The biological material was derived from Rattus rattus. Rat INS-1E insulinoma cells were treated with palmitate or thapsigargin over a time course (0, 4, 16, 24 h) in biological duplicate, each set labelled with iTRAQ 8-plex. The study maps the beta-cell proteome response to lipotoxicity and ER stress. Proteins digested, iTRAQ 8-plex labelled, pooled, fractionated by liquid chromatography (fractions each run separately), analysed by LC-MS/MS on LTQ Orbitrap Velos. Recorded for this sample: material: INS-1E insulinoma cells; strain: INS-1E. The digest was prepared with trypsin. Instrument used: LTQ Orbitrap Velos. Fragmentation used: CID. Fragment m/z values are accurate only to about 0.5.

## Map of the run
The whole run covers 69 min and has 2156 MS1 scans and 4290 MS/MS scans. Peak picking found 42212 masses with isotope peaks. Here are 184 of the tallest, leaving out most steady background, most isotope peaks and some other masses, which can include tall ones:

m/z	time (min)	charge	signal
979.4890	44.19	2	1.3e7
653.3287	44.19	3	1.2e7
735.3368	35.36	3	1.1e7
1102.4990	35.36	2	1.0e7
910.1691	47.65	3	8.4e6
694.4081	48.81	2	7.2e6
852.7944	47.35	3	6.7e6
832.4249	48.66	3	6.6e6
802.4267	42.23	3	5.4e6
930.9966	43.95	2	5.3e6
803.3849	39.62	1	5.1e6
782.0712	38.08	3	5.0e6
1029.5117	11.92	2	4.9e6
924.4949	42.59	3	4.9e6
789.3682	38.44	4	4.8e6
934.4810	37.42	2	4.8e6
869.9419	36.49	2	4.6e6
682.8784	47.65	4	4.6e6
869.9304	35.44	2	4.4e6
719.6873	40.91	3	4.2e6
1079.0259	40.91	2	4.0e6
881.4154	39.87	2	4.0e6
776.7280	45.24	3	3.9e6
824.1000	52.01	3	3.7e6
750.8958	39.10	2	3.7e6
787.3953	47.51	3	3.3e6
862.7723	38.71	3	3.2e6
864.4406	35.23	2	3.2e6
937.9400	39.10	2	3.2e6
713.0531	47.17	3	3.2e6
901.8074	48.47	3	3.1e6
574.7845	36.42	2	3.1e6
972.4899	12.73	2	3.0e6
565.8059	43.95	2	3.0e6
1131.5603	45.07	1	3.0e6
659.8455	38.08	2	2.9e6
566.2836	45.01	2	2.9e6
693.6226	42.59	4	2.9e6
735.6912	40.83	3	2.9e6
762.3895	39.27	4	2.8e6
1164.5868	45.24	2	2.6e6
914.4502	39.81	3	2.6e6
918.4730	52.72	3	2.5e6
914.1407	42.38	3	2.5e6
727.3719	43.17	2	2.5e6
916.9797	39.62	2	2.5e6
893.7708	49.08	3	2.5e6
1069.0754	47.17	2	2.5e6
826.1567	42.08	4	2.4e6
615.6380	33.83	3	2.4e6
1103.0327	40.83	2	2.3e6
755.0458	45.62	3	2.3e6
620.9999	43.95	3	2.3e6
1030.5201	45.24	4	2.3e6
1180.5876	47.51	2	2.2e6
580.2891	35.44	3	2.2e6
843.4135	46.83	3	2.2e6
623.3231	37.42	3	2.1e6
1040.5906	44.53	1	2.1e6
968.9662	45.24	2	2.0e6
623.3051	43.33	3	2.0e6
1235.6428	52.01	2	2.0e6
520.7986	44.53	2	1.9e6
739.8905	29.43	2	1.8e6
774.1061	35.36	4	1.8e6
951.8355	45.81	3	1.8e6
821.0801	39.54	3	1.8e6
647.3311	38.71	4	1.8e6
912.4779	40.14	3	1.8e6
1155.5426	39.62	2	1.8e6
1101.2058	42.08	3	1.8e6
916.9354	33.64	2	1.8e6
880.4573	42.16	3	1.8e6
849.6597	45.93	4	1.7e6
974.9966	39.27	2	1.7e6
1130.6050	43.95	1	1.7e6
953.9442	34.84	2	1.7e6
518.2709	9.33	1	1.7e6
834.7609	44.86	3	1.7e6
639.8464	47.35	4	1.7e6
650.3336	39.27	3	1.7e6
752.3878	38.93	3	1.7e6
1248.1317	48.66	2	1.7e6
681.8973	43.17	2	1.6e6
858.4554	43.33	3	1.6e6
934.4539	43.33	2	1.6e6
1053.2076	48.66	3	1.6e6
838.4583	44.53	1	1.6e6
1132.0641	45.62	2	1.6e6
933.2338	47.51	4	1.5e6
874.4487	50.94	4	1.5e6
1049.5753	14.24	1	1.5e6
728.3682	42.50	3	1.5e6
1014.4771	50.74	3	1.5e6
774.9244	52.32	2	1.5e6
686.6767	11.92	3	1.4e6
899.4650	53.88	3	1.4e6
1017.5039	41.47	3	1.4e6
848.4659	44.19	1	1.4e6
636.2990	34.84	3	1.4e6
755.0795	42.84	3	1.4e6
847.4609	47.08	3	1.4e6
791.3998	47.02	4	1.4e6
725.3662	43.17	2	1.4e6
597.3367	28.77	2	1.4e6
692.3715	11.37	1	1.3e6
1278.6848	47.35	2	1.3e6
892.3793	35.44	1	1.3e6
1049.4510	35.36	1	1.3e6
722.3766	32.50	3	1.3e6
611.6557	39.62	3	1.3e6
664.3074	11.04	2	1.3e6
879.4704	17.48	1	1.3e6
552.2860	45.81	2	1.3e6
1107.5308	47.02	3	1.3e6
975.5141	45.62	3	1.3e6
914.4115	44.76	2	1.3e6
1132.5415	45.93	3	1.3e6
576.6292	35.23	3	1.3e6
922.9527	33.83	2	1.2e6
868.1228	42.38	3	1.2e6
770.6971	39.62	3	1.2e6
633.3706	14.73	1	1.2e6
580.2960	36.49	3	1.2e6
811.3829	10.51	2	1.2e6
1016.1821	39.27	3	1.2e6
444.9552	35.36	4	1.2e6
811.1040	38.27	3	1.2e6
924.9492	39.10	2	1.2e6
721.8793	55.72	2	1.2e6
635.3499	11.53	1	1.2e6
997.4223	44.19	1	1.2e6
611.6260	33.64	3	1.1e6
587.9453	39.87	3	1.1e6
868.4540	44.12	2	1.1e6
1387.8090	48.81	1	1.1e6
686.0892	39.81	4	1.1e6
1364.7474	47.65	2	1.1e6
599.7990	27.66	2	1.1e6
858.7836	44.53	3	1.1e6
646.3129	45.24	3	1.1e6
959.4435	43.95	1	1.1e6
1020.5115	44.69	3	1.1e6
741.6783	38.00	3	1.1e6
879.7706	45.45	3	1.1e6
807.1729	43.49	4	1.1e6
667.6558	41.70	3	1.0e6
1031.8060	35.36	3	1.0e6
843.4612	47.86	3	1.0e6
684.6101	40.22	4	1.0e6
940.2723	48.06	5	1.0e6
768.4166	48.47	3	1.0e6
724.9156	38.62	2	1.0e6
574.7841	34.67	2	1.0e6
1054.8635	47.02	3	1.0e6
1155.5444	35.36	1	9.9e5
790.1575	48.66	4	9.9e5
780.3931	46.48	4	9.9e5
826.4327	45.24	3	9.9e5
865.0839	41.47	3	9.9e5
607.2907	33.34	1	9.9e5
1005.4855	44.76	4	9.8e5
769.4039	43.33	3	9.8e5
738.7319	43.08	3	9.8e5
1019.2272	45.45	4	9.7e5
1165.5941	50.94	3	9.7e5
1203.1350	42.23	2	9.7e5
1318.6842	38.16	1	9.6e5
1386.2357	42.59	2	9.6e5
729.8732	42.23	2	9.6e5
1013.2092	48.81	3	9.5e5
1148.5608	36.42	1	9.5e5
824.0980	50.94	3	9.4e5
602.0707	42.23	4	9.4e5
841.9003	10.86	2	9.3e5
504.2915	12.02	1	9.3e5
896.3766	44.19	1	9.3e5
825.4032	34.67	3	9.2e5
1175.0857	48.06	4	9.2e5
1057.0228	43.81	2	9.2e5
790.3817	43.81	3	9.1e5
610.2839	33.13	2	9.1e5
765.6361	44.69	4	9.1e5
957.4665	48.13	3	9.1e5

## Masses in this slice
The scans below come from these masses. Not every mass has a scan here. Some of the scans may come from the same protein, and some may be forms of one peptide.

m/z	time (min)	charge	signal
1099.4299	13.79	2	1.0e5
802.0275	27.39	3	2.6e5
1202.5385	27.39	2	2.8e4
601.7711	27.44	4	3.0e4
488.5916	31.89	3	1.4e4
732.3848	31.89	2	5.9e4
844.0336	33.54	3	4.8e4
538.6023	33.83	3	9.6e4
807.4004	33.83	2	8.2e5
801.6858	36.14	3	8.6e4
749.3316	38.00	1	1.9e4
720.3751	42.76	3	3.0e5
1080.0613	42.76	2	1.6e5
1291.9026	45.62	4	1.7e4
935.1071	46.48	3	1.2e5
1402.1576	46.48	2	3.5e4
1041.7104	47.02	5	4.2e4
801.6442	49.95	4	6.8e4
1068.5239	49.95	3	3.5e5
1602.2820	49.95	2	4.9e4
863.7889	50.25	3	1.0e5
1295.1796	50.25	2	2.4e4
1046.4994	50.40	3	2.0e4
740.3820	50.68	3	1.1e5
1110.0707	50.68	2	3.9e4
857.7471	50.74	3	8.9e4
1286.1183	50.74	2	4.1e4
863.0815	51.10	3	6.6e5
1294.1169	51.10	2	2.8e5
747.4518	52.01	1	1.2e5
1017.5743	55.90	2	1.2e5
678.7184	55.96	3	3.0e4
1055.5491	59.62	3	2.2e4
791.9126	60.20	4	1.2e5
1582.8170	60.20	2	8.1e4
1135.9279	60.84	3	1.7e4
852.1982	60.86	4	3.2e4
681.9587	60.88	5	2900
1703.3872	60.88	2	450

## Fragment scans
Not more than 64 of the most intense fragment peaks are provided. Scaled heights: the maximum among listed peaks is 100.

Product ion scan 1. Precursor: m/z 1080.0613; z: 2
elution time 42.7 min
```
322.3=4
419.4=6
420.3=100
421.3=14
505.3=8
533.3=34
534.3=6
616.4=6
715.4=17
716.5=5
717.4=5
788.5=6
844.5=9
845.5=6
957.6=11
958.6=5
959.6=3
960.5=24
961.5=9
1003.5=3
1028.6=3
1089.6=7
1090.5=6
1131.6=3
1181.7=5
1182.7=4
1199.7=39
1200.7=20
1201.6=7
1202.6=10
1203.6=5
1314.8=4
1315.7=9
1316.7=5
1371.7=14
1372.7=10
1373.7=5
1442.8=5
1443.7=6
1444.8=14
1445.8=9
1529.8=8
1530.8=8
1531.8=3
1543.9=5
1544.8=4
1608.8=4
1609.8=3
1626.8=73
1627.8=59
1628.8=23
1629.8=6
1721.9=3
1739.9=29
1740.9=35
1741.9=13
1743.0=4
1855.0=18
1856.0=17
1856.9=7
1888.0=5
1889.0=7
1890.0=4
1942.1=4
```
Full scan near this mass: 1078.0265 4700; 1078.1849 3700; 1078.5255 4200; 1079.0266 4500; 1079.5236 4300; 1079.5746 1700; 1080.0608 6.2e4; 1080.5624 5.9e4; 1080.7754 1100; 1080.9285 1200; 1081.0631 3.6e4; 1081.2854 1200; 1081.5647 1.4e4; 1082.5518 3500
Interpretation: (itraq8)-DLPSAGDEILEVQSEPR
Match confidence: 0.99
Source protein: Translation initiation factor IF-2, mitochondrial (Mtif2, A0ABZ3NN93, Rattus norvegicus)
Peak labels: b1 (420.3), y15 (1626.8), y15 iso1 (1627.8), y10 (1199.7), b14-H2O (1740.9), b2 (533.3), y16 (1739.9), b7 (960.5), y10 iso1 (1200.7), y6 (715.4), b11 (1444.8), b1 iso1 (421.3), y12 (1371.7), y8 (957.6), y12 iso1 (1372.7), b9 (1202.6), b10 (1315.7), b7 iso1 (961.5), b11 iso1 (1445.8), y7 (844.5), y14 iso1 (1530.8), a2 (505.3), y14 (1529.8), b15 iso1 (1889.0), b8 (1089.6), b5 (788.5), b6 (845.5), y5 (616.4), b2 iso1 (534.3), y13 iso1 (1443.7), y8 iso1 (958.6), y13 (1442.8), b10 iso1 (1316.7), b15 (1888.0), b4 (717.4), y10-H2O (1181.7), y6 iso1 (716.5), b9 iso1 (1203.6), b12 (1543.9), b12 iso1 (1544.8), y11 (1314.8), y15-H2O (1608.8), y16-H2O (1721.9)

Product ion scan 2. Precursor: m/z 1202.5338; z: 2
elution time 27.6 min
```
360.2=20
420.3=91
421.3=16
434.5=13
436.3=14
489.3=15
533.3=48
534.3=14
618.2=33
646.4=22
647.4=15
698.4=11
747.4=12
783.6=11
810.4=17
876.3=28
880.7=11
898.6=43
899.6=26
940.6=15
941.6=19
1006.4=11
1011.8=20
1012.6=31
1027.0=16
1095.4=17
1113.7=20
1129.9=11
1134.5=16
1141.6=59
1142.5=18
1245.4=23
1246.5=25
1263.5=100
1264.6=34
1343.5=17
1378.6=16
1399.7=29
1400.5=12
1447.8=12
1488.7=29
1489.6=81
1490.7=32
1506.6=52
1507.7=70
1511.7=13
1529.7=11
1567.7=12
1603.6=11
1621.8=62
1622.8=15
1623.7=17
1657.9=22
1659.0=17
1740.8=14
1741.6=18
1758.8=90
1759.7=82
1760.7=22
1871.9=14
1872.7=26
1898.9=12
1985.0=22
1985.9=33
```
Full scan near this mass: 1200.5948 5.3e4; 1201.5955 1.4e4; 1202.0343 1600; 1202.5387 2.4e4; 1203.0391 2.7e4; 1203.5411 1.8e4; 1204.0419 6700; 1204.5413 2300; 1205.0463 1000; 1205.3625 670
Interpretation: (itraq8)-DLIHDQDEEEEEEEGQR
Match confidence: 0.99
Source protein: NSFL1 cofactor p47 (Nsfl1c, O35987, Rattus norvegicus)
Peak labels: y10 (1263.5), b1 (420.3), y14 (1758.8), y14 iso1 (1759.7), y13 (1621.8), b7 (1141.6), y12 (1506.6), b2 (533.3), b5 (898.6), y10 iso1 (1264.6), y5 (618.2), b9 (1399.7), y12-H2O (1488.7), y7 (876.3), b5 iso1 (899.6), y10-NH3 (1246.5), b11 (1657.9), b3 (646.4), y3 (360.2), a7 (1113.7), y14-NH3 (1741.6), b7 iso1 (1142.5), b11 iso1 (1659.0), y9 (1134.5), y11 (1378.6), b1 iso1 (421.3), y4 (489.3), y13 iso1 (1622.8), b2 iso1 (534.3), b10-NH3 (1511.7), y6 (747.4), b13-NH3 (1898.9), b9 iso1 (1400.5), y13-H2O (1603.6), b4 (783.6)

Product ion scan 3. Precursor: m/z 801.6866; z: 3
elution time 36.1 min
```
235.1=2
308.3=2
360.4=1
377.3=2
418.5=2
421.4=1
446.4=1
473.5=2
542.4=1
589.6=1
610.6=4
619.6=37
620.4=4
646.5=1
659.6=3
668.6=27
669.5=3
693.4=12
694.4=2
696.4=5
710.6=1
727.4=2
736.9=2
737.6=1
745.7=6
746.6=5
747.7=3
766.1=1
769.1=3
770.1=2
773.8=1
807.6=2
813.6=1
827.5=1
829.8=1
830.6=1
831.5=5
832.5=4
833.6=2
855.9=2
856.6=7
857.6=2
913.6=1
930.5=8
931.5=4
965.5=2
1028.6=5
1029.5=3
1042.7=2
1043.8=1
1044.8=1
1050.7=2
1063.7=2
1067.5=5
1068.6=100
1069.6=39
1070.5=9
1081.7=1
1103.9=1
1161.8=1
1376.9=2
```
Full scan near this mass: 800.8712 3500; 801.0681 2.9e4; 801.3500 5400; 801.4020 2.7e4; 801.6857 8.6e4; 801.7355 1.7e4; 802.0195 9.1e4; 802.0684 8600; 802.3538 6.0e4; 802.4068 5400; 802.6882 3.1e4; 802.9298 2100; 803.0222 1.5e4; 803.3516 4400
Interpretation: (itraq8)-GSEDYPDPPLPHSYS(ph)SDR
Match confidence: 0.40
Close rivals: (itraq8)-GSEDYPDPPLPHS(ph)YSSDR (0.35); (itraq8)-GSEDYPDPPLPHSYSS(ph)DR (0.20)
The site of the modification is ambiguous.
Source protein: Sorbin and SH3 domain-containing protein 2 (Sorbs2, O35413, Rattus norvegicus)
Peak labels for the first candidate: b7 (1068.6), b7 iso1 (1069.6), y11-H3PO4 2+ or y10 2+ (619.6), y11 2+ (668.6), b4 (693.4), b5 (856.6), y8 (1028.6), y6-H3PO4 (696.4), y11-H2O 2+ (659.6), y8 iso1 (1029.5), b11 2+ (736.9), b5 iso1 (857.6), b4 iso1 (694.4)

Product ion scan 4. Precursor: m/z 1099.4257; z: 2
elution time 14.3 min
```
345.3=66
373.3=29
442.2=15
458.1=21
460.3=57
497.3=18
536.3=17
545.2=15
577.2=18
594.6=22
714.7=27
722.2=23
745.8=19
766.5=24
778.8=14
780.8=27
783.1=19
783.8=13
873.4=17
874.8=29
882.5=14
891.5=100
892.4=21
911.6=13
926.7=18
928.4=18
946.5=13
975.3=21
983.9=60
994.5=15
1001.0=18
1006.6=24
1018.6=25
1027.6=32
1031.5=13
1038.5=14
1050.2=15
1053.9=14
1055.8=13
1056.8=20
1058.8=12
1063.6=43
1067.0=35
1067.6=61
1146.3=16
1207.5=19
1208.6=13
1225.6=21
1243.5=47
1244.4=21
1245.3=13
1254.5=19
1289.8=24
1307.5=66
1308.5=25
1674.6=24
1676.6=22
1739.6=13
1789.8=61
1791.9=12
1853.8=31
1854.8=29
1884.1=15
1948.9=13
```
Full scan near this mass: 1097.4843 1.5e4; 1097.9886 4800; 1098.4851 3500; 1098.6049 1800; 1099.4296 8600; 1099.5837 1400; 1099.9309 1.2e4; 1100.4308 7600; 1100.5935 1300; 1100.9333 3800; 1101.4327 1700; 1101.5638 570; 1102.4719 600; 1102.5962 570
Interpretation: (ac)-SNGYEDHM(ox)AEDC(cam)RDDIGR
Match confidence: 0.90
Source protein: ELAV-like protein 1 (Elavl1, B5DF91, Rattus norvegicus)
Peak labels: y7 (891.5), y3 (345.3), b11 (1307.5), b16 2+ (983.9), y4 (460.3), b9 (1063.6), b15 (1853.8), b15 iso1 (1854.8), b11 iso1 (1308.5), y8 (1006.6), y7 iso1 (892.4), b16-H2O (1948.9)

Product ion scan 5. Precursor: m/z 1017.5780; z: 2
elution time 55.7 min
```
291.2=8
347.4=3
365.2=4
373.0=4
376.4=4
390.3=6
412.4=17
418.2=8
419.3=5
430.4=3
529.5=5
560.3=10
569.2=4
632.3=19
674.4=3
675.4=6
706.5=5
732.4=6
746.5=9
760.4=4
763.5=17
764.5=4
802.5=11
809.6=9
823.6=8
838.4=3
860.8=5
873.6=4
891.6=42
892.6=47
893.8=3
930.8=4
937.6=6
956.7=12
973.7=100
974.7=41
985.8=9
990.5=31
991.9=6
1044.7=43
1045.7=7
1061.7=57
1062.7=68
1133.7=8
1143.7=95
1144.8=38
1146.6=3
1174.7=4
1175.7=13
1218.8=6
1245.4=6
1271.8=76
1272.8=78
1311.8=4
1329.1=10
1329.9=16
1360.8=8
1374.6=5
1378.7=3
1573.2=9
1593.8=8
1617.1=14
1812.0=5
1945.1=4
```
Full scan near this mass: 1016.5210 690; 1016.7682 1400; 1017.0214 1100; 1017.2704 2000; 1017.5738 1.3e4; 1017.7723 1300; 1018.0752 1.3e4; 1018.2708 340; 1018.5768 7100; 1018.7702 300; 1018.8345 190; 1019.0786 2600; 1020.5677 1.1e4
Interpretation: (itraq8)-IEIEAIAVQGPFTTAGL
Match confidence: 0.99
Source protein: 2-iminobutanoate/2-iminopropanoate deaminase (Rida, P52759, Rattus norvegicus)
Peak labels: b6 (973.7), b8 (1143.7), b9 (1271.8), y11 (1061.7), b7 (1044.7), y9 (891.6), b6 iso1 (974.7), b8 iso1 (1144.8), y10 (990.5), y8 (763.5), y16 (1617.1), b6-NH3 (956.7), b1 (418.2), b7 iso1 (1045.7), a1 (390.3), b2-H2O (529.5), y7 (706.5), y8 iso1 (764.5), y12 (1174.7), y9-H2O (873.6), b10-NH3 (1311.8)

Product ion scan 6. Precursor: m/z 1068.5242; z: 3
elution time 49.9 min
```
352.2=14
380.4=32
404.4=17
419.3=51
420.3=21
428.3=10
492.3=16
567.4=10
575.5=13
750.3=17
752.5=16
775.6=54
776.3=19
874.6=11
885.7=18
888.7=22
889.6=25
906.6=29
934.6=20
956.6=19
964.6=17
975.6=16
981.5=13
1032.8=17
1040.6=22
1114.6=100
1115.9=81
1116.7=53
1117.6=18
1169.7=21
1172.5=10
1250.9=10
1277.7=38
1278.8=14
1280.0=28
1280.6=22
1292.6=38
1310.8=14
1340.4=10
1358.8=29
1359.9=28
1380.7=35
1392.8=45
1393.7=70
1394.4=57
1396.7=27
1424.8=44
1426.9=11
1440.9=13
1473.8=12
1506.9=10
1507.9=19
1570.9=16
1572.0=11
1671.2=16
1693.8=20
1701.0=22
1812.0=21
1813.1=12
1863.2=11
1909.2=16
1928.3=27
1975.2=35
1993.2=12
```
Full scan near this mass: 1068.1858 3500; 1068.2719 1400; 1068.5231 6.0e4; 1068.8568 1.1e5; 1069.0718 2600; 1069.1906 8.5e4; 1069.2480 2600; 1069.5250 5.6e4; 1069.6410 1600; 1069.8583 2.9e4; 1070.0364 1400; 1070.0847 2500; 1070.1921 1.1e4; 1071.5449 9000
Interpretation: (itraq8)-DTEM(ox)GQQSLLFQIDYPEIAEGVM(ox)PR
Match confidence: 0.90
Source protein: Splicing factor 3A subunit 2 (Sf3a2, Q6AXT8, Rattus norvegicus)
Peak labels: y10 (1114.6), b22 2+ (1393.7), y7 (775.6), y3 (419.3), y12 or y24 2+ (1392.8), b9-H2O (1292.6), y11 (1277.7), b13 2+ (906.6), y8 (888.7), b13 (1812.0), a8 (1169.7), b11 (1570.9), b9 (1310.8), y11 iso1 (1278.8), y5 (575.5), b13 iso1 (1813.1), b11 iso1 (1572.0), b19 2+ (1250.9)

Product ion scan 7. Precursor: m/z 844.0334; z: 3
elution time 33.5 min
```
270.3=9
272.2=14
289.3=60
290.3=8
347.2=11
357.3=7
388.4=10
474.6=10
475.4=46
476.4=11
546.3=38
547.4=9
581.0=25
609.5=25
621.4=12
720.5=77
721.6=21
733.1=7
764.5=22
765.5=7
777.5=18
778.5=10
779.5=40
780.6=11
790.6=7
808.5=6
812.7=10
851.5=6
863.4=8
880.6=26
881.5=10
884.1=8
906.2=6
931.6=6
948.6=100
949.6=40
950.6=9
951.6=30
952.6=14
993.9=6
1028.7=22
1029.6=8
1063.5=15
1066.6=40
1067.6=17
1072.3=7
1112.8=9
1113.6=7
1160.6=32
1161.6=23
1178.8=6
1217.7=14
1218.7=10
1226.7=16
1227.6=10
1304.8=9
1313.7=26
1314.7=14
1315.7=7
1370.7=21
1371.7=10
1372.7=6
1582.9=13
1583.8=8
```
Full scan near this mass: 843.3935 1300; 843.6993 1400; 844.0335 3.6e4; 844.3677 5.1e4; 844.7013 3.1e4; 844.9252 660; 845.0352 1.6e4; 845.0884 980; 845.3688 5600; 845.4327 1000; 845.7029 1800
Interpretation: (itraq8)-SNDVC(cam)ADC(cam)SGPDPSW(diox)ASVNR
Match confidence: 0.90
Source protein: ARF GTPase-activating protein GIT2 (Git2, Q66H91, Rattus norvegicus)
Peak labels: y8 (948.6), b4 (720.5), y2 (289.3), y4 (475.4), y8 iso1 (949.6), b7 (1066.6), y5 (546.3), y10 (1160.6), b6 (951.6), b9 (1313.7), b5 (880.6), y11 2+ (609.5), y10 2+ (581.0), y10 iso1 (1161.6), y6 (764.5), b16 2+ (1028.7), b4 iso1 (721.6), b10 (1370.7), b7 iso1 (1067.6), b8 (1226.7), y9 (1063.5), y11 (1217.7), y2-NH3 (272.2), b9 iso1 (1314.7), b6 iso1 (952.6), b12 (1582.9), b3 (621.4), y4 iso1 (476.4), b10 iso1 (1371.7), y3 (388.4), y11 iso1 (1218.7), b5 iso1 (881.5), b8 iso1 (1227.6), y12 (1304.8), y5 iso1 (547.4), b18-H2O 2+ (1112.8), b5-NH3 (863.4), b14 2+ (884.1), b12 iso1 (1583.8), y6 iso1 (765.5), b17 2+ (1072.3), y14 2+ (790.6), y13 2+ (733.1), y8-NH3 (931.6), y7 (851.5), y16 2+ (906.2), b19 2+ (1178.8)

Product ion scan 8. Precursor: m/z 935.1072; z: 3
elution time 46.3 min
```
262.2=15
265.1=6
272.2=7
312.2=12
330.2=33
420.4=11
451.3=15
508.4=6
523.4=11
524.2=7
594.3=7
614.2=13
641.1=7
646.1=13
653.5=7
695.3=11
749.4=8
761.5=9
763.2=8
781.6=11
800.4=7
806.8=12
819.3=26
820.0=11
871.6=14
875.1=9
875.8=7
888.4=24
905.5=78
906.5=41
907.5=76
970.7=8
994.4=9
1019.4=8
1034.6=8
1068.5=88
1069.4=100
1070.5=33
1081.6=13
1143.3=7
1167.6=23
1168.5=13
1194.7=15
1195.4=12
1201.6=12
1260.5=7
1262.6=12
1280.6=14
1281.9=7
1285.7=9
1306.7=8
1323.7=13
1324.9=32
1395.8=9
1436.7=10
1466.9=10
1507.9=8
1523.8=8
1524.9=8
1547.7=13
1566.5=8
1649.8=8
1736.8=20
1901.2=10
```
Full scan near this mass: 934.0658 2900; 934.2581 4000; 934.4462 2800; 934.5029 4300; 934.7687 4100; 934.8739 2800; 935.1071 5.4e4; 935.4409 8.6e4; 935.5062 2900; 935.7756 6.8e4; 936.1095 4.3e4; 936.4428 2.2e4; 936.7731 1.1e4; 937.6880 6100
Interpretation: (itraq8)-M(ox)AEEGENLEAEIVYPITC(cam)GDSR
Match confidence: 0.99
Source protein: Glucocorticoid modulatory element-binding protein 2 (Gmeb2, O88873, Rattus norvegicus)
Peak labels: y9 (1068.5), y8 (905.5), y8 iso1 (906.5), b12 2+ (819.3), y8-NH3 (888.4), y10 (1167.6), b8 (1194.7), y2 (262.2), y11 (1280.6), y10 iso1 (1168.5), b9 (1323.7), b7 (1081.6), b2 (523.4), y6 (695.3), b11 iso1 (1524.9), b11 (1523.8), y11 2+ (641.1), y5 (594.3)

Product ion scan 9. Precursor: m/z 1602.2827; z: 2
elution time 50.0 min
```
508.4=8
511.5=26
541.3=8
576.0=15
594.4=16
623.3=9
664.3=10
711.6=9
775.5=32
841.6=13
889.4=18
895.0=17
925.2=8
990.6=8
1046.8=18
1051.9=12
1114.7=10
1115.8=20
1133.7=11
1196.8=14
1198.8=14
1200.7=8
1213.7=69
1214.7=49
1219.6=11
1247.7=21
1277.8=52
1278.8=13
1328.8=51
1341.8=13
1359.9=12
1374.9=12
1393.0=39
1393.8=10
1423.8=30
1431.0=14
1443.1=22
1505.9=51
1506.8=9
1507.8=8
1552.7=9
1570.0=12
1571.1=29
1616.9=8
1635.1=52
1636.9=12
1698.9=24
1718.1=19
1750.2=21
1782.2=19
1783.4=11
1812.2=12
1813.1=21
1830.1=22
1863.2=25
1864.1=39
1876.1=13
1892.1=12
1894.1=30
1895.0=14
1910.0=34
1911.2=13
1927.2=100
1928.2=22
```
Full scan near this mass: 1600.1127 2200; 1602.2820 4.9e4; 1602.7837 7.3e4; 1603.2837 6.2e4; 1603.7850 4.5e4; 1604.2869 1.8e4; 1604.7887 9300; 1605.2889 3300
Same neutral mass as scan 6, in a different charge state and at about the same time. Shared peaks include scan 6's b13, y7, y10 and y11.
Interpretation: (itraq8)-DTEM(ox)GQQSLLFQIDYPEIAEGVM(ox)PR
Match confidence: 0.90
Source protein: Splicing factor 3A subunit 2 (Sf3a2, Q6AXT8, Rattus norvegicus)
Peak labels: b14 (1927.2), y11 (1277.8), y13 (1505.9), y24 2+ or y12 (1393.0), b14-NH3 (1910.0), y7 (775.5), y16 (1894.1), b10 (1423.8), b12 (1698.9), b14 iso1 (1928.2), y16 iso1 (1895.0), y11 iso1 (1278.8), b13 (1812.2), y10 (1114.7), y13 iso1 (1506.8)

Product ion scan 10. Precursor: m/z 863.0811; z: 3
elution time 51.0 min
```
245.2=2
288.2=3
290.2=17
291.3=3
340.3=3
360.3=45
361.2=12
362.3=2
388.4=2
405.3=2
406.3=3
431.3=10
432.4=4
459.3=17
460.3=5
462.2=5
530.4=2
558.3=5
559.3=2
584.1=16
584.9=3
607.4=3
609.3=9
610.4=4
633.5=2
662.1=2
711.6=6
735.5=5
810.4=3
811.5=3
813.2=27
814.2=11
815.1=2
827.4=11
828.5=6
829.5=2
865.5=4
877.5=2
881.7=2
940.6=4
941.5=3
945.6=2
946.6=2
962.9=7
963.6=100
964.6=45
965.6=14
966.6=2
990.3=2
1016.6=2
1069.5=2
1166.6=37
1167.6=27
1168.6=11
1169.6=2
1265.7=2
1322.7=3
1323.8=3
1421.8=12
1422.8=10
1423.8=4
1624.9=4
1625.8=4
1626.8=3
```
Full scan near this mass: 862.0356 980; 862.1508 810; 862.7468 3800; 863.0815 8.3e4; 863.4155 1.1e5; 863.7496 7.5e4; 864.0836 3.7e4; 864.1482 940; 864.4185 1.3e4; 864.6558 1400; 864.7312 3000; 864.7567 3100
Interpretation: (itraq8)-TSNQEVPFDVPELW(diox)FGDDR
Match confidence: 0.90
Source protein: Leucine-rich PPR motif-containing protein, mitochondrial (Lrpprc, Q5SGE0, Rattus norvegicus)
Peak labels: b6 (963.6), b6 iso1 (964.6), y9 (1166.6), y9 iso1 (1167.6), y13 2+ (813.2), y2 (290.2), y9 2+ (584.1), b10 (1421.8), y6 (827.4), b10 iso1 (1422.8), y5 (609.3), b10 2+ (711.6), y6 iso1 (828.5), b4 (735.5), y4 (462.2), y13 iso1 (1625.8), y13 (1624.9), y7 (940.6), y5 iso1 (610.4), b9 (1322.7), y6-NH3 (810.4), b9 iso1 (1323.8), y7 iso1 (941.5), b3 (607.4), b1 (406.3), b9 2+ (662.1), b6-H2O (945.6), y10 (1265.7), y8 (1069.5), y3 (405.3)

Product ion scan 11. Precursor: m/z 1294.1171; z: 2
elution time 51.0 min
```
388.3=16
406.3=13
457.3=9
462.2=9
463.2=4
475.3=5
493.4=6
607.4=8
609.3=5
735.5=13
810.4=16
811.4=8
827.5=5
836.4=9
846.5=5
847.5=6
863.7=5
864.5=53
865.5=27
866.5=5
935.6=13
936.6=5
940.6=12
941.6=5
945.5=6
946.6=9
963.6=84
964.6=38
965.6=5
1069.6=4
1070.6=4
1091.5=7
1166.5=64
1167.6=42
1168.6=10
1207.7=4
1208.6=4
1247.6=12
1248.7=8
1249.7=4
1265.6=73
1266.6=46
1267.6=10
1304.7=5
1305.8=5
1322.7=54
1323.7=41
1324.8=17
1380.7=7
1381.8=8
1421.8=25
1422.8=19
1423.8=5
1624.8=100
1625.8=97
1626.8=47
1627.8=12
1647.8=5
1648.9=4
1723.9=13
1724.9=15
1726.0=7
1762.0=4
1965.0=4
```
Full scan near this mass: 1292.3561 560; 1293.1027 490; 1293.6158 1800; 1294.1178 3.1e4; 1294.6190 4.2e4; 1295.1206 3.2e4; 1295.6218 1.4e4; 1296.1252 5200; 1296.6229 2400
The same neutral mass as scan 10, at another charge and at about the same time. Shared peaks include scan 10's y4, y5, y6, y7, y8, y9, y10 and y13.
Interpretation: (itraq8)-TSNQEVPFDVPELW(diox)FGDDR
Match confidence: 0.90
Source protein: Leucine-rich PPR motif-containing protein, mitochondrial (Lrpprc, Q5SGE0, Rattus norvegicus)
Peak labels: y13 (1624.8), y13 iso1 (1625.8), b6 (963.6), y10 (1265.6), y9 (1166.5), b9 (1322.7), b5 (864.5), y10 iso1 (1266.6), y9 iso1 (1167.6), b9 iso1 (1323.7), b6 iso1 (964.6), b5 iso1 (865.5), b10 (1421.8), b10 iso1 (1422.8), y6-NH3 (810.4), y3-NH3 (388.3), y14 iso1 (1724.9), b4 (735.5), a6 (935.6), b1 (406.3), y14 (1723.9), y7 (940.6), y10-H2O (1247.6), a5 (836.4), y4 (462.2), b6-NH3 (946.6), b3 (607.4), y10-H2O iso1 (1248.7), y6-NH3 iso1 (811.4), y18 2+ (1091.5), y11 (1380.7), b2 (493.4), b5-NH3 (847.5), b6-H2O (945.5), y5 (609.3), b12 (1647.8), b5-H2O (846.5), b9-H2O (1304.7), y7 iso1 (941.6), y6 (827.5), b2-H2O (475.3), b12 iso1 (1648.9), b8 (1207.7), y8 (1069.6), y4 iso1 (463.2)

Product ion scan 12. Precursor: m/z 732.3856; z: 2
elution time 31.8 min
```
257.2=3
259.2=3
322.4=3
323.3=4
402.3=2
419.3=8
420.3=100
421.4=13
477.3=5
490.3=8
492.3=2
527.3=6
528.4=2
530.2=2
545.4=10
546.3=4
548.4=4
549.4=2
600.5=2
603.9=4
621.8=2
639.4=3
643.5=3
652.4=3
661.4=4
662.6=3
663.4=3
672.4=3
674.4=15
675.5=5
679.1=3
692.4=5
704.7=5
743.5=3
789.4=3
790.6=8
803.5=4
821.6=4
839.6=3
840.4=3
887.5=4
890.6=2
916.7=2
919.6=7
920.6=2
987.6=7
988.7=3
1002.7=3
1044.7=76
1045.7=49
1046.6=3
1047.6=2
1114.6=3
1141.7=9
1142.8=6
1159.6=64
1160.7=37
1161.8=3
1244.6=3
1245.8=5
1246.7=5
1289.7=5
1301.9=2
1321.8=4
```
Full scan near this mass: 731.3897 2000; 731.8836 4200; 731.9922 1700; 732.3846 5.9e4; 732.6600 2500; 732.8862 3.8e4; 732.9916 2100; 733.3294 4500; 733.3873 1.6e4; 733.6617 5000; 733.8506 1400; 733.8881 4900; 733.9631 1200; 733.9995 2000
Interpretation: (itraq8)-DGALEEQIER
Match confidence: 0.99
Source protein: Nuclear cap-binding protein subunit 1 (Ncbp1, Q56A27, Rattus norvegicus)
Peak labels: b1 (420.3), y9 (1044.7), y9 iso1 (1045.7), y5 (674.4), b1 iso1 (421.4), y4 (545.4), b5 (790.6), y8 (987.6), b6 (919.6), y4-H2O (527.3), y5 iso1 (675.5), b9 (1289.7), b2 (477.3), b4 (661.4), y6 (803.5), y4 iso1 (546.3), b3 (548.4), b4-H2O (643.5), y8 iso1 (988.7), y6 2+ (402.3), b6 iso1 (920.6), b7 (1047.6)

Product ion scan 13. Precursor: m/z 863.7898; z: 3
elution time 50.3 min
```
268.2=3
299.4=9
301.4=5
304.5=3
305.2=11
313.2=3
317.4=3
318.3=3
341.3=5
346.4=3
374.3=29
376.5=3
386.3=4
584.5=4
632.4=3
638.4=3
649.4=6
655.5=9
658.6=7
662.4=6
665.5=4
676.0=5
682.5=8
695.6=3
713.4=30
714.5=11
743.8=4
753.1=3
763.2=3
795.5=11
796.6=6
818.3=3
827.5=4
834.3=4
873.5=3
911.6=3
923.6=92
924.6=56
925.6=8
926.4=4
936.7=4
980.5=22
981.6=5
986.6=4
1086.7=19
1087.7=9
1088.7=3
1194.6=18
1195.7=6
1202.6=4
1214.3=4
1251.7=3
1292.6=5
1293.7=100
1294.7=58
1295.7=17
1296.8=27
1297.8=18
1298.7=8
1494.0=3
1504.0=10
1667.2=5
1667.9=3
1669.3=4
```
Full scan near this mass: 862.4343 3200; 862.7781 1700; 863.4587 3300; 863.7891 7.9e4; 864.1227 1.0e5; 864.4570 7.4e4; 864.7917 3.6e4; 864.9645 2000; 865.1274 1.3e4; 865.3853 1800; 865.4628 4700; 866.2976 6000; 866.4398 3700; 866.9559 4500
Interpretation: (itraq8)-DDFLGQVDVPLYPLPTENPR
Match confidence: 0.90
Source protein: E3 ubiquitin-protein ligase NEDD4 (Nedd4, Q62940, Rattus norvegicus)
Peak labels: b9 (1293.7), y8 (923.6), b9 iso1 (1294.7), y8 iso1 (924.6), y6 (713.4), y11 (1296.8), b6 (980.5), y9 (1086.7), y11 iso1 (1297.8), b8 (1194.6), y6 iso1 (714.5), b4 (795.5), b11 (1504.0), y9 iso1 (1087.7), b3 (682.5), b8 iso1 (1195.7), b4 iso1 (796.6), b6 iso1 (981.6), y3 (386.3), b13-H2O 2+ (873.5)

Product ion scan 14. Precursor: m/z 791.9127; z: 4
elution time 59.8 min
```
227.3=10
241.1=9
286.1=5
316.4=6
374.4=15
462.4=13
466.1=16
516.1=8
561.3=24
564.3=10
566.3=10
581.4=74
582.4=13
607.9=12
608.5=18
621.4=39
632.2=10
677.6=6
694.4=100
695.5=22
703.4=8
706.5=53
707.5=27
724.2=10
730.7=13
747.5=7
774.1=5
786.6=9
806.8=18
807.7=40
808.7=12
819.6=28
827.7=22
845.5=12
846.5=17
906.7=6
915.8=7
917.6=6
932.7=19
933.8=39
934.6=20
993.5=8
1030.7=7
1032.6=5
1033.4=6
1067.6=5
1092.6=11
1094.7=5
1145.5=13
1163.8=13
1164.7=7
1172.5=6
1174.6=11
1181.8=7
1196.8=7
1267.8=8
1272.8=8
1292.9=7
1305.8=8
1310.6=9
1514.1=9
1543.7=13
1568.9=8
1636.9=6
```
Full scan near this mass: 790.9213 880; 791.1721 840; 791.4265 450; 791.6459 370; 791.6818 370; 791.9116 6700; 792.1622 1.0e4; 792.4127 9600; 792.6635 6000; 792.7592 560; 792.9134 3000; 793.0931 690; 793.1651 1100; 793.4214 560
Interpretation: (itraq8)-SNDPQM(ox)VAENFVPPLLDAVLIDYQR
Match confidence: 0.99
Source protein: Exportin-1 (Xpo1, Q80U96, Rattus norvegicus)
Peak labels: y5 (694.4), y4 (581.4), y6 (807.7), b3 (621.4), y5 iso1 (695.5), y14 2+ (806.8), b5 (846.5), y4 iso1 (582.4), b8 (1163.8), y6 iso1 (808.7), y9 or b7 (1092.6), y4-NH3 (564.3), b6 (993.5), y22 2+ (1272.8), b8 iso1 (1164.7), y7 (906.7), b17 2+ (1094.7)

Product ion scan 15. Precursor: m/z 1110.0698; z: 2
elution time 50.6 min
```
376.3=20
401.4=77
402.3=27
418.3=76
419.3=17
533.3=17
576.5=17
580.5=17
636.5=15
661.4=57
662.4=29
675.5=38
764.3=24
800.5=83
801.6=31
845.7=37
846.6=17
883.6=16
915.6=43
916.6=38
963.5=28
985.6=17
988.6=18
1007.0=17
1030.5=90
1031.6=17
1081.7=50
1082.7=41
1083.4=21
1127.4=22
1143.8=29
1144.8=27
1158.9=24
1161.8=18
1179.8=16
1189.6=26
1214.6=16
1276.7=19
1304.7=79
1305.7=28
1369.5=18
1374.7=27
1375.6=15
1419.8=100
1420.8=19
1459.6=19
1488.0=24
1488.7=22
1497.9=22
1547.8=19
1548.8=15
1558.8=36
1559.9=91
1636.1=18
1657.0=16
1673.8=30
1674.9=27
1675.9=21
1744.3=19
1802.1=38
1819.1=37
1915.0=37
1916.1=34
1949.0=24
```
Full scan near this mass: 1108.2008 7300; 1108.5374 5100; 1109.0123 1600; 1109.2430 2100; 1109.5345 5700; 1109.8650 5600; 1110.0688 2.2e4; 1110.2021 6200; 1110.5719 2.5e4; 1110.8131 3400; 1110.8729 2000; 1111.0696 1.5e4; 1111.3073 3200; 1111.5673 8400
Interpretation: (itraq8)-IQDALC(cam)ALDDSQALEPR
Match confidence: 0.99
Source protein: Sorting nexin 19 (Snx19, D3ZXB9, Rattus norvegicus)
Peak labels: b10 (1419.8), y9 (1030.5), y7 (800.5), b9 (1304.7), y3 (401.4), b1 (418.3), b3 (661.4), y8 (915.6), y16 (1802.1), b5 (845.7), b14 (1819.1), y14 (1558.8), y7 iso1 (801.6), y15 (1673.8), b3 iso1 (662.4), y10 (1143.8), b9 iso1 (1305.7), y3 iso1 (402.3), y12 (1374.7), y15 iso1 (1674.9), b10 iso1 (1420.8), a8 (1161.8), b6-NH3 (988.6), b5 iso1 (846.6), b1 iso1 (419.3), y9 iso1 (1031.6), y11 (1214.6), y12 iso1 (1375.6)

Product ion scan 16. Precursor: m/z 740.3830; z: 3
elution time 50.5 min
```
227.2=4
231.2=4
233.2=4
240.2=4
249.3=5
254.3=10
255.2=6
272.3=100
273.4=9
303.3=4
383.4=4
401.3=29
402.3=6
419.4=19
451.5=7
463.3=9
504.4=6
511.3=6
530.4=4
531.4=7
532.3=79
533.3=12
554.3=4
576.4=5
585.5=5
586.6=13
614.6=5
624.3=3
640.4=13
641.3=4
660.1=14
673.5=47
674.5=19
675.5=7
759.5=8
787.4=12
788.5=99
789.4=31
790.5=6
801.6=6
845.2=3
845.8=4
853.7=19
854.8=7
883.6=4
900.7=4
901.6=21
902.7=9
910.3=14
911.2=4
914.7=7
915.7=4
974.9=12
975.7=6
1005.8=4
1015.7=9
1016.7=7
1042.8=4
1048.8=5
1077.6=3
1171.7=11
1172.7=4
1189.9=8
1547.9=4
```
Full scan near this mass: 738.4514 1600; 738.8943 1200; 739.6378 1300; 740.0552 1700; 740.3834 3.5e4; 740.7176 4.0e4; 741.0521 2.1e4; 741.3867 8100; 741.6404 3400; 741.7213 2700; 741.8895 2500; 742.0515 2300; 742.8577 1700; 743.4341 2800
Interpretation: (itraq8)-IQDALC(cam)ALDDSQALEPR
Match confidence: 0.98
Source protein: Sorting nexin 19 (Snx19, D3ZXB9, Rattus norvegicus)
Peak labels: y2 (272.3), y3 (401.3), y16 2+ (901.6), b13 2+ (853.7), b14 2+ (910.3), b8-H2O 2+ (586.6), b15 2+ (974.9), b8-H2O (1171.7), y2-H2O (254.3), y3 iso1 (402.3), y5 (585.5), b6 (1005.8), y3-H2O (383.4)

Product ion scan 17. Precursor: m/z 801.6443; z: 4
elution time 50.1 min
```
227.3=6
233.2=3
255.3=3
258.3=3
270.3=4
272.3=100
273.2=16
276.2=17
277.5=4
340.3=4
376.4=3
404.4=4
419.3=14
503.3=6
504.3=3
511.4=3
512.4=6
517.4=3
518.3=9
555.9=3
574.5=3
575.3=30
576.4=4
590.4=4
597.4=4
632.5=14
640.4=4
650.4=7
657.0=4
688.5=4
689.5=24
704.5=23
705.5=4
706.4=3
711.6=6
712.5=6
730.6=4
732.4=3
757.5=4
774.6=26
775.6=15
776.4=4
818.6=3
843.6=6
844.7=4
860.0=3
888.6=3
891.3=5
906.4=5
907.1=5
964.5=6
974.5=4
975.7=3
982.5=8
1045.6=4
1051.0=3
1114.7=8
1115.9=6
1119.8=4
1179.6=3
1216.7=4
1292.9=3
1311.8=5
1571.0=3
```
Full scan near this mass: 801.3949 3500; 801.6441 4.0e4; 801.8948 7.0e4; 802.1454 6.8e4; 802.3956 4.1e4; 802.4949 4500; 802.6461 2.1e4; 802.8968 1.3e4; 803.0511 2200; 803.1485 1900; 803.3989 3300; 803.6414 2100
The same neutral mass as scan 6, in a different charge state and at about the same time. Recurring here: that scan's b11, y3, y5, y8 and y10.
Interpretation: (itraq8)-DTEM(ox)GQQSLLFQIDYPEIAEGVM(ox)PR
Match confidence: 0.99
Source protein: Splicing factor 3A subunit 2 (Sf3a2, Q6AXT8, Rattus norvegicus)
Peak labels: y2 (272.3), y5 (575.3), y6 (704.5), y3 (419.3), b3-H2O (632.5), y4 (518.3), b6 (982.5), y10 (1114.7), b3 (650.4), y10 iso1 (1115.9), b2-H2O (503.3), y7-H2O (757.5), y5 iso1 (576.4), y6 iso1 (705.5), b15 2+ (1045.6), b8-H2O (1179.6), y8 (888.6), y2-NH3 (255.3), b11 (1571.0)

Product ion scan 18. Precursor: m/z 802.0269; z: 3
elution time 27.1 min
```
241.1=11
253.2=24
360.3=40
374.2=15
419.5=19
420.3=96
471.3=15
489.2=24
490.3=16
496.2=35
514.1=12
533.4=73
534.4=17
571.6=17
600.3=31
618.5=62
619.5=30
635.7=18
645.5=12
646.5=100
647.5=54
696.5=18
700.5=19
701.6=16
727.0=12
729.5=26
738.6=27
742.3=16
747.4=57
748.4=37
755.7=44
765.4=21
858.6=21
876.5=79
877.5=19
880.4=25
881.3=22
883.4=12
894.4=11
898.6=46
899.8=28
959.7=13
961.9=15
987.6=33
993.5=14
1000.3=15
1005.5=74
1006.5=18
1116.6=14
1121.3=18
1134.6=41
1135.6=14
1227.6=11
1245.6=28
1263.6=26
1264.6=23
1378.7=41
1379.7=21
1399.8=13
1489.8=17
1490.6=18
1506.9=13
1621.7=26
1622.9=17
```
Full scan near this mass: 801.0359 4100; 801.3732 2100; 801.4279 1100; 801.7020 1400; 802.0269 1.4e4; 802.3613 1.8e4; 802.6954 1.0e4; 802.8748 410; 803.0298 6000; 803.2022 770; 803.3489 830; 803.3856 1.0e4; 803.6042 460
Same neutral mass as scan 2, in a different charge state and at about the same time. Recurring here: that scan's y3, y4, y6, y7, y9, y10, y11 and y13.
Interpretation: (itraq8)-DLIHDQDEEEEEEEGQR
Match confidence: 0.99
Source protein: NSFL1 cofactor p47 (Nsfl1c, O35987, Rattus norvegicus)
Peak labels: b3 (646.5), b1 (420.3), y7 (876.5), y8 (1005.5), b2 (533.4), y5 or a3 (618.5), y6 (747.4), b3 iso1 (647.5), b5 (898.6), y11 (1378.7), y9 (1134.6), y3 (360.3), b5 iso1 (899.8), y10-H2O (1245.6), y10 (1263.6), y6-H2O (729.5), y13 (1621.7), y4 (489.2), y10 iso1 (1264.6), y11 iso1 (1379.7), b9 2+ (700.5), y7 iso1 (877.5), y8 iso1 (1006.5), b2 iso1 (534.4), b7 2+ (571.6), y13 iso1 (1622.9), y4-H2O (471.3), y6 2+ (374.2), y9 iso1 (1135.6), b9 (1399.8), b6 2+ (514.1), b12 2+ (894.4)

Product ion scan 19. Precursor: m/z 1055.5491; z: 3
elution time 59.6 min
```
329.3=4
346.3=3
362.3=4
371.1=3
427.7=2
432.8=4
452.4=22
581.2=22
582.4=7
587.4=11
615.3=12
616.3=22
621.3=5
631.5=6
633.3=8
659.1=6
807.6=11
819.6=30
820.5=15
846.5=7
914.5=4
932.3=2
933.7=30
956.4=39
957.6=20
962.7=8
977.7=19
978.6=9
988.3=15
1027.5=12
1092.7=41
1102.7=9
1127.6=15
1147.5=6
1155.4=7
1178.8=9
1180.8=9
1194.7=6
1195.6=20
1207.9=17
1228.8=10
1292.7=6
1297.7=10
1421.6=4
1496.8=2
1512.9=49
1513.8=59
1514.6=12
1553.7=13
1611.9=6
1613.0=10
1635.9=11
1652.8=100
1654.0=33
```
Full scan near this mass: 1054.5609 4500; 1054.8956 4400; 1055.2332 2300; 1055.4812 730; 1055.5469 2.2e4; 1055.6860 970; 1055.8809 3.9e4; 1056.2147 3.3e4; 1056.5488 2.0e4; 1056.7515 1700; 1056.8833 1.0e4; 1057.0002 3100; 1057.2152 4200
The same neutral mass as scan 14, at another charge and at about the same time. Shared peaks include scan 14's b3, b5, y4 and y6.
Interpretation: (itraq8)-SNDPQM(ox)VAENFVPPLLDAVLIDYQR
Match confidence: 0.90
Source protein: Exportin-1 (Xpo1, Q80U96, Rattus norvegicus)
Peak labels: b12 (1652.8), y13 (1512.9), y9 (1092.7), y4 (581.2), y8 (977.7), b11 (1553.7), y6 (807.6), y8 iso1 (978.6), b5 (846.5), y4 iso1 (582.4), y14 (1611.9), b3 (621.3)

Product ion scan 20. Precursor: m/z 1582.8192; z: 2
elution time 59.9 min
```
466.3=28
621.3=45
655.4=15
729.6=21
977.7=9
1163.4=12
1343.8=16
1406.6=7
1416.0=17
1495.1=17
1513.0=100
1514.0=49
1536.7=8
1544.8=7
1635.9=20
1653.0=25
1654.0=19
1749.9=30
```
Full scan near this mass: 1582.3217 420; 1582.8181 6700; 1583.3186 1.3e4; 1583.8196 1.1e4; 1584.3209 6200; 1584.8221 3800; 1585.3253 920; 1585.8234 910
Same neutral mass as scan 19, in a different charge state and at about the same time. Shared peaks include that scan's b3, b12, y8 and y13.
Interpretation: (itraq8)-SNDPQM(ox)VAENFVPPLLDAVLIDYQR
Match confidence: 0.90
Source protein: Exportin-1 (Xpo1, Q80U96, Rattus norvegicus)
Peak labels: y13 (1513.0), y13 iso1 (1514.0), b3 (621.3), b13 (1749.9), y3 (466.3), b12 (1653.0), b12-NH3 (1635.9), b12 iso1 (1654.0), y12 (1416.0), y13-H2O (1495.1), b8 (1163.4), y8 (977.7), b11-NH3 (1536.7), b10 (1406.6)

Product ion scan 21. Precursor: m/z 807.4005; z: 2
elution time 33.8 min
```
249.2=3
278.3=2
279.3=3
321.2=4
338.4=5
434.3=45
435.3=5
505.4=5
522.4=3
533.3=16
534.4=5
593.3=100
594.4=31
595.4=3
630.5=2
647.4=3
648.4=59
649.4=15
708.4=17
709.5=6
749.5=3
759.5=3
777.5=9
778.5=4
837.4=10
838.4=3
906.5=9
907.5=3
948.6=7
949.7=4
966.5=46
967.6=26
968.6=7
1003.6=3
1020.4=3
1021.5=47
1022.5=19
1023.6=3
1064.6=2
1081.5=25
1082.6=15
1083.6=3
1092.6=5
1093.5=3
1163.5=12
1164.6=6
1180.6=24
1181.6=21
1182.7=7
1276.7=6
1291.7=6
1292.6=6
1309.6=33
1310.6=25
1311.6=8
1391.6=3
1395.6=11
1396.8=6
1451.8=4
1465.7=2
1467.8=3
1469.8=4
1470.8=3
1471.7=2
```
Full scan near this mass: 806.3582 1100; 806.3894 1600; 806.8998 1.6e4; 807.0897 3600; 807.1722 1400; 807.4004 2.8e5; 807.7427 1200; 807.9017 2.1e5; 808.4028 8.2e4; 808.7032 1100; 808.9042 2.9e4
Interpretation: (itraq8)-EVDEEDAALYR
Match confidence: 0.99
Source protein: Chaperone Ric-8A (Ric8a, Q80ZG1, Rattus norvegicus)
Peak labels: y5 (593.3), b3 (648.4), b6 (1021.5), y8 (966.5), b1 (434.3), y5 iso1 (594.4), y8 iso1 (967.6), y9 (1081.5), y10 (1180.6), y10 iso1 (1181.6), b6 iso1 (1022.5), y6 (708.4), b2 (533.3), y9 iso1 (1082.6), b3 iso1 (649.4), b8 (1163.5), y7 (837.4), b4 (777.5), b5 (906.5), y8-H2O (948.6), b9 (1276.7), y6 iso1 (709.5), b8 iso1 (1164.6), b1 iso1 (435.3), b2 iso1 (534.4), b7 (1092.6), y2-NH3 (321.2), y8-H2O iso1 (949.7), b4 iso1 (778.5), a4 (749.5), y7 iso1 (838.4), y4 (522.4), b4-H2O (759.5), b5 iso1 (907.5), b7 iso1 (1093.5), b6-H2O (1003.6), b3-H2O (630.5)

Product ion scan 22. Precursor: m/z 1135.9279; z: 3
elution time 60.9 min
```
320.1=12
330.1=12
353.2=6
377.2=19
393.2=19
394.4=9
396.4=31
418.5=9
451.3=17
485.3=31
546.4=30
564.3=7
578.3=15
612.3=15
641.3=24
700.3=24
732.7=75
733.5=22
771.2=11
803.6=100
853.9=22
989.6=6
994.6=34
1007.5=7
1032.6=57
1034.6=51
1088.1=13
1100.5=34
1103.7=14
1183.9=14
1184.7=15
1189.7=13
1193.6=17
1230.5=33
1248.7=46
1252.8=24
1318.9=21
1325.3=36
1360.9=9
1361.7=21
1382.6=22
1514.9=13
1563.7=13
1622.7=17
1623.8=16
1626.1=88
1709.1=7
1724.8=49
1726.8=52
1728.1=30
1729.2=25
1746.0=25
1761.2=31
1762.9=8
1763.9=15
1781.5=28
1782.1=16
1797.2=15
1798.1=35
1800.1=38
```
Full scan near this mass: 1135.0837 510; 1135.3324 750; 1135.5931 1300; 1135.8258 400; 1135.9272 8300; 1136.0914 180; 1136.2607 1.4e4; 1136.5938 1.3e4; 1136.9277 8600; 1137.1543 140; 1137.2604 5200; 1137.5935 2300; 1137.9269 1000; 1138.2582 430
Interpretation: (itraq8)-IVEFLQSFDEITAM(ox)TGDGVNDAPALK(itraq8)
Match confidence: 0.90
Source protein: Sarcoplasmic/endoplasmic reticulum calcium ATPase 2 (Atp2a2, P11507, Rattus norvegicus)
Peak labels: y5 (803.6), b11 (1626.1), y4 (732.7), y7 (1032.6), b12 (1726.8), b6 (1034.6), b13 (1798.1), b17-H2O 2+ (1100.5), y2-H2O (546.4), y4 iso1 (733.5), y1 (451.3), y15-NH3 (1763.9), b7-H2O (1103.7), y11 (1360.9), b1 (418.5), y15-H2O (1762.9), b12-H2O (1709.1), y2 (564.3)

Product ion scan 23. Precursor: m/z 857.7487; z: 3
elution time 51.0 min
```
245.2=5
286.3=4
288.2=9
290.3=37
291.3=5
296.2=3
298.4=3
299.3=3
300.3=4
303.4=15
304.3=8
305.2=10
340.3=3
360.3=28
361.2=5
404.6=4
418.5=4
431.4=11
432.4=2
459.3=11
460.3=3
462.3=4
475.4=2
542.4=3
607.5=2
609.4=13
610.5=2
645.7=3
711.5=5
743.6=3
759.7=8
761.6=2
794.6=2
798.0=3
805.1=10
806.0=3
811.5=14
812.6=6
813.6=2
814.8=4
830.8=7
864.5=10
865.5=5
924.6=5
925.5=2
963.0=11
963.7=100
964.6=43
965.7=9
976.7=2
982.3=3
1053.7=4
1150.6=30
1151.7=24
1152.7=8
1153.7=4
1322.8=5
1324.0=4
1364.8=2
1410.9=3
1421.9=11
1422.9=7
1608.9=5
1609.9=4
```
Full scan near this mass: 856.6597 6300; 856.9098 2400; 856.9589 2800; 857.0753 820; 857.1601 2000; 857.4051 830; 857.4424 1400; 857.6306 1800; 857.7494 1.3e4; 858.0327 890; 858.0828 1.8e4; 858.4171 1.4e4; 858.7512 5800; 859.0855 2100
Relative to scan 11, the neutral mass is about 16.00 Da lighter. Recurring here: scan 11's b3, b5, b6, b9, b10, y4 and y5. Shifted by that mass: that scan's y6 to 811.5, y7 to 924.6, y8 to 1053.7, y9 to 1150.6, y11 to 1364.8.
Interpretation: (itraq8)-TSNQEVPFDVPELW(ox)FGDDR
Match confidence: 0.90
Source protein: Leucine-rich PPR motif-containing protein, mitochondrial (Lrpprc, Q5SGE0, Rattus norvegicus)
Peak labels: b6 (963.7), b6 iso1 (964.6), y2 (290.3), y9 (1150.6), y9 iso1 (1151.7), y6 (811.5), y5 (609.4), b10 (1421.9), b5 (864.5), y13 2+ (805.1), y5 2+ (305.2), b10 iso1 (1422.9), y6 iso1 (812.6), y7 (924.6), b5 iso1 (865.5), b9 (1322.8), y13 (1608.9), b10 2+ (711.5), y8 (1053.7), y13 iso1 (1609.9), y4 (462.3), b14 2+ (982.3), y5 iso1 (610.5), y11 (1364.8), b3 (607.5), b2-H2O (475.4), y7 iso1 (925.5)

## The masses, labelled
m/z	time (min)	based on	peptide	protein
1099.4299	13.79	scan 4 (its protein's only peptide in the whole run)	(ac)-SNGYEDHM(ox)AEDC(cam)RDDIGR	Elavl1 (rests on one peptide)
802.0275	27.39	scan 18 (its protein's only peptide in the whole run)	(itraq8)-DLIHDQDEEEEEEEGQR	Nsfl1c (rests on one peptide)
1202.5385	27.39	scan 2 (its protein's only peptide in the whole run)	(itraq8)-DLIHDQDEEEEEEEGQR	Nsfl1c (rests on one peptide)
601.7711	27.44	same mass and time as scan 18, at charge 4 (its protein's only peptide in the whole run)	(itraq8)-DLIHDQDEEEEEEEGQR	Nsfl1c (rests on one peptide)
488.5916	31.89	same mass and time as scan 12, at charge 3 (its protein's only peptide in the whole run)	(itraq8)-DGALEEQIER	Ncbp1 (rests on one peptide)
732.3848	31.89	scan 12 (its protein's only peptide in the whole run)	(itraq8)-DGALEEQIER	Ncbp1 (rests on one peptide)
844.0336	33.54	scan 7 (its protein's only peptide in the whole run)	(itraq8)-SNDVC(cam)ADC(cam)SGPDPSW(diox)ASVNR	Git2 (rests on one peptide)
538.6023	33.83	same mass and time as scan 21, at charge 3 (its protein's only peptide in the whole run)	(itraq8)-EVDEEDAALYR	Ric8a (rests on one peptide)
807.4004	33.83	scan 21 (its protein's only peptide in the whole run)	(itraq8)-EVDEEDAALYR	Ric8a (rests on one peptide)
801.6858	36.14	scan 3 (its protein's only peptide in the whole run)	(itraq8)-GSEDYPDPPLPHSYS(ph)SDR (site uncertain)	Sorbs2 (rests on one peptide)
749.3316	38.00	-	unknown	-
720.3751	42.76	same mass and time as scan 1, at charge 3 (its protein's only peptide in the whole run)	(itraq8)-DLPSAGDEILEVQSEPR	Mtif2 (rests on one peptide)
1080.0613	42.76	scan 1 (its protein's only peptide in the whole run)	(itraq8)-DLPSAGDEILEVQSEPR	Mtif2 (rests on one peptide)
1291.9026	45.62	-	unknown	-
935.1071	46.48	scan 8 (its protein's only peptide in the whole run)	(itraq8)-M(ox)AEEGENLEAEIVYPITC(cam)GDSR	Gmeb2 (rests on one peptide)
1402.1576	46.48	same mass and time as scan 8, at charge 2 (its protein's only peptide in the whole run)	(itraq8)-M(ox)AEEGENLEAEIVYPITC(cam)GDSR	Gmeb2 (rests on one peptide)
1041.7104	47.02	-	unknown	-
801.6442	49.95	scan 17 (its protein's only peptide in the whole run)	(itraq8)-DTEM(ox)GQQSLLFQIDYPEIAEGVM(ox)PR	Sf3a2 (rests on one peptide)
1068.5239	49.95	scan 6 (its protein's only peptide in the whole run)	(itraq8)-DTEM(ox)GQQSLLFQIDYPEIAEGVM(ox)PR	Sf3a2 (rests on one peptide)
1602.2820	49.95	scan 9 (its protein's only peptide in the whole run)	(itraq8)-DTEM(ox)GQQSLLFQIDYPEIAEGVM(ox)PR	Sf3a2 (rests on one peptide)
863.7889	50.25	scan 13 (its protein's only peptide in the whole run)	(itraq8)-DDFLGQVDVPLYPLPTENPR	Nedd4 (rests on one peptide)
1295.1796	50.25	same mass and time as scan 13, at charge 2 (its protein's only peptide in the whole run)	(itraq8)-DDFLGQVDVPLYPLPTENPR	Nedd4 (rests on one peptide)
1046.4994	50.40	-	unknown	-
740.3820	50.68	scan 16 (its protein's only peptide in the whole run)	(itraq8)-IQDALC(cam)ALDDSQALEPR	Snx19 (rests on one peptide)
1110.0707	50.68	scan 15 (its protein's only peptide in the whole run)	(itraq8)-IQDALC(cam)ALDDSQALEPR	Snx19 (rests on one peptide)
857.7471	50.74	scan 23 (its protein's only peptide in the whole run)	(itraq8)-TSNQEVPFDVPELW(ox)FGDDR	Lrpprc (rests on one peptide)
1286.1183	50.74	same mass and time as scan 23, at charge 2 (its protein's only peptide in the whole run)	(itraq8)-TSNQEVPFDVPELW(ox)FGDDR	Lrpprc (rests on one peptide)
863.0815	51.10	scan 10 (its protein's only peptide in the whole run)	(itraq8)-TSNQEVPFDVPELW(diox)FGDDR	Lrpprc (rests on one peptide)
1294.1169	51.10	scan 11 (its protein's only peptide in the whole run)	(itraq8)-TSNQEVPFDVPELW(diox)FGDDR	Lrpprc (rests on one peptide)
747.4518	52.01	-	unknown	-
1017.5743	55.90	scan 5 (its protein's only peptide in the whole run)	(itraq8)-IEIEAIAVQGPFTTAGL	Rida (rests on one peptide)
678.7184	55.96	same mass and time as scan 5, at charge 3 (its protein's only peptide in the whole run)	(itraq8)-IEIEAIAVQGPFTTAGL	Rida (rests on one peptide)
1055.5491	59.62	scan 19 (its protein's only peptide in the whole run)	(itraq8)-SNDPQM(ox)VAENFVPPLLDAVLIDYQR	Xpo1 (rests on one peptide)
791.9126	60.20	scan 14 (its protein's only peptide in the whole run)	(itraq8)-SNDPQM(ox)VAENFVPPLLDAVLIDYQR	Xpo1 (rests on one peptide)
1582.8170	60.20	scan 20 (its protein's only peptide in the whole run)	(itraq8)-SNDPQM(ox)VAENFVPPLLDAVLIDYQR	Xpo1 (rests on one peptide)
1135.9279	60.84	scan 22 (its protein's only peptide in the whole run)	(itraq8)-IVEFLQSFDEITAM(ox)TGDGVNDAPALK(itraq8)	Atp2a2 (rests on one peptide)
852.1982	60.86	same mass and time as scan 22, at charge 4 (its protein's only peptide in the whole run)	(itraq8)-IVEFLQSFDEITAM(ox)TGDGVNDAPALK(itraq8)	Atp2a2 (rests on one peptide)
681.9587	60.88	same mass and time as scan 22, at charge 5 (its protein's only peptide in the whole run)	(itraq8)-IVEFLQSFDEITAM(ox)TGDGVNDAPALK(itraq8)	Atp2a2 (rests on one peptide)
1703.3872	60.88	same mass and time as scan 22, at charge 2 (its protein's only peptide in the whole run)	(itraq8)-IVEFLQSFDEITAM(ox)TGDGVNDAPALK(itraq8)	Atp2a2 (rests on one peptide)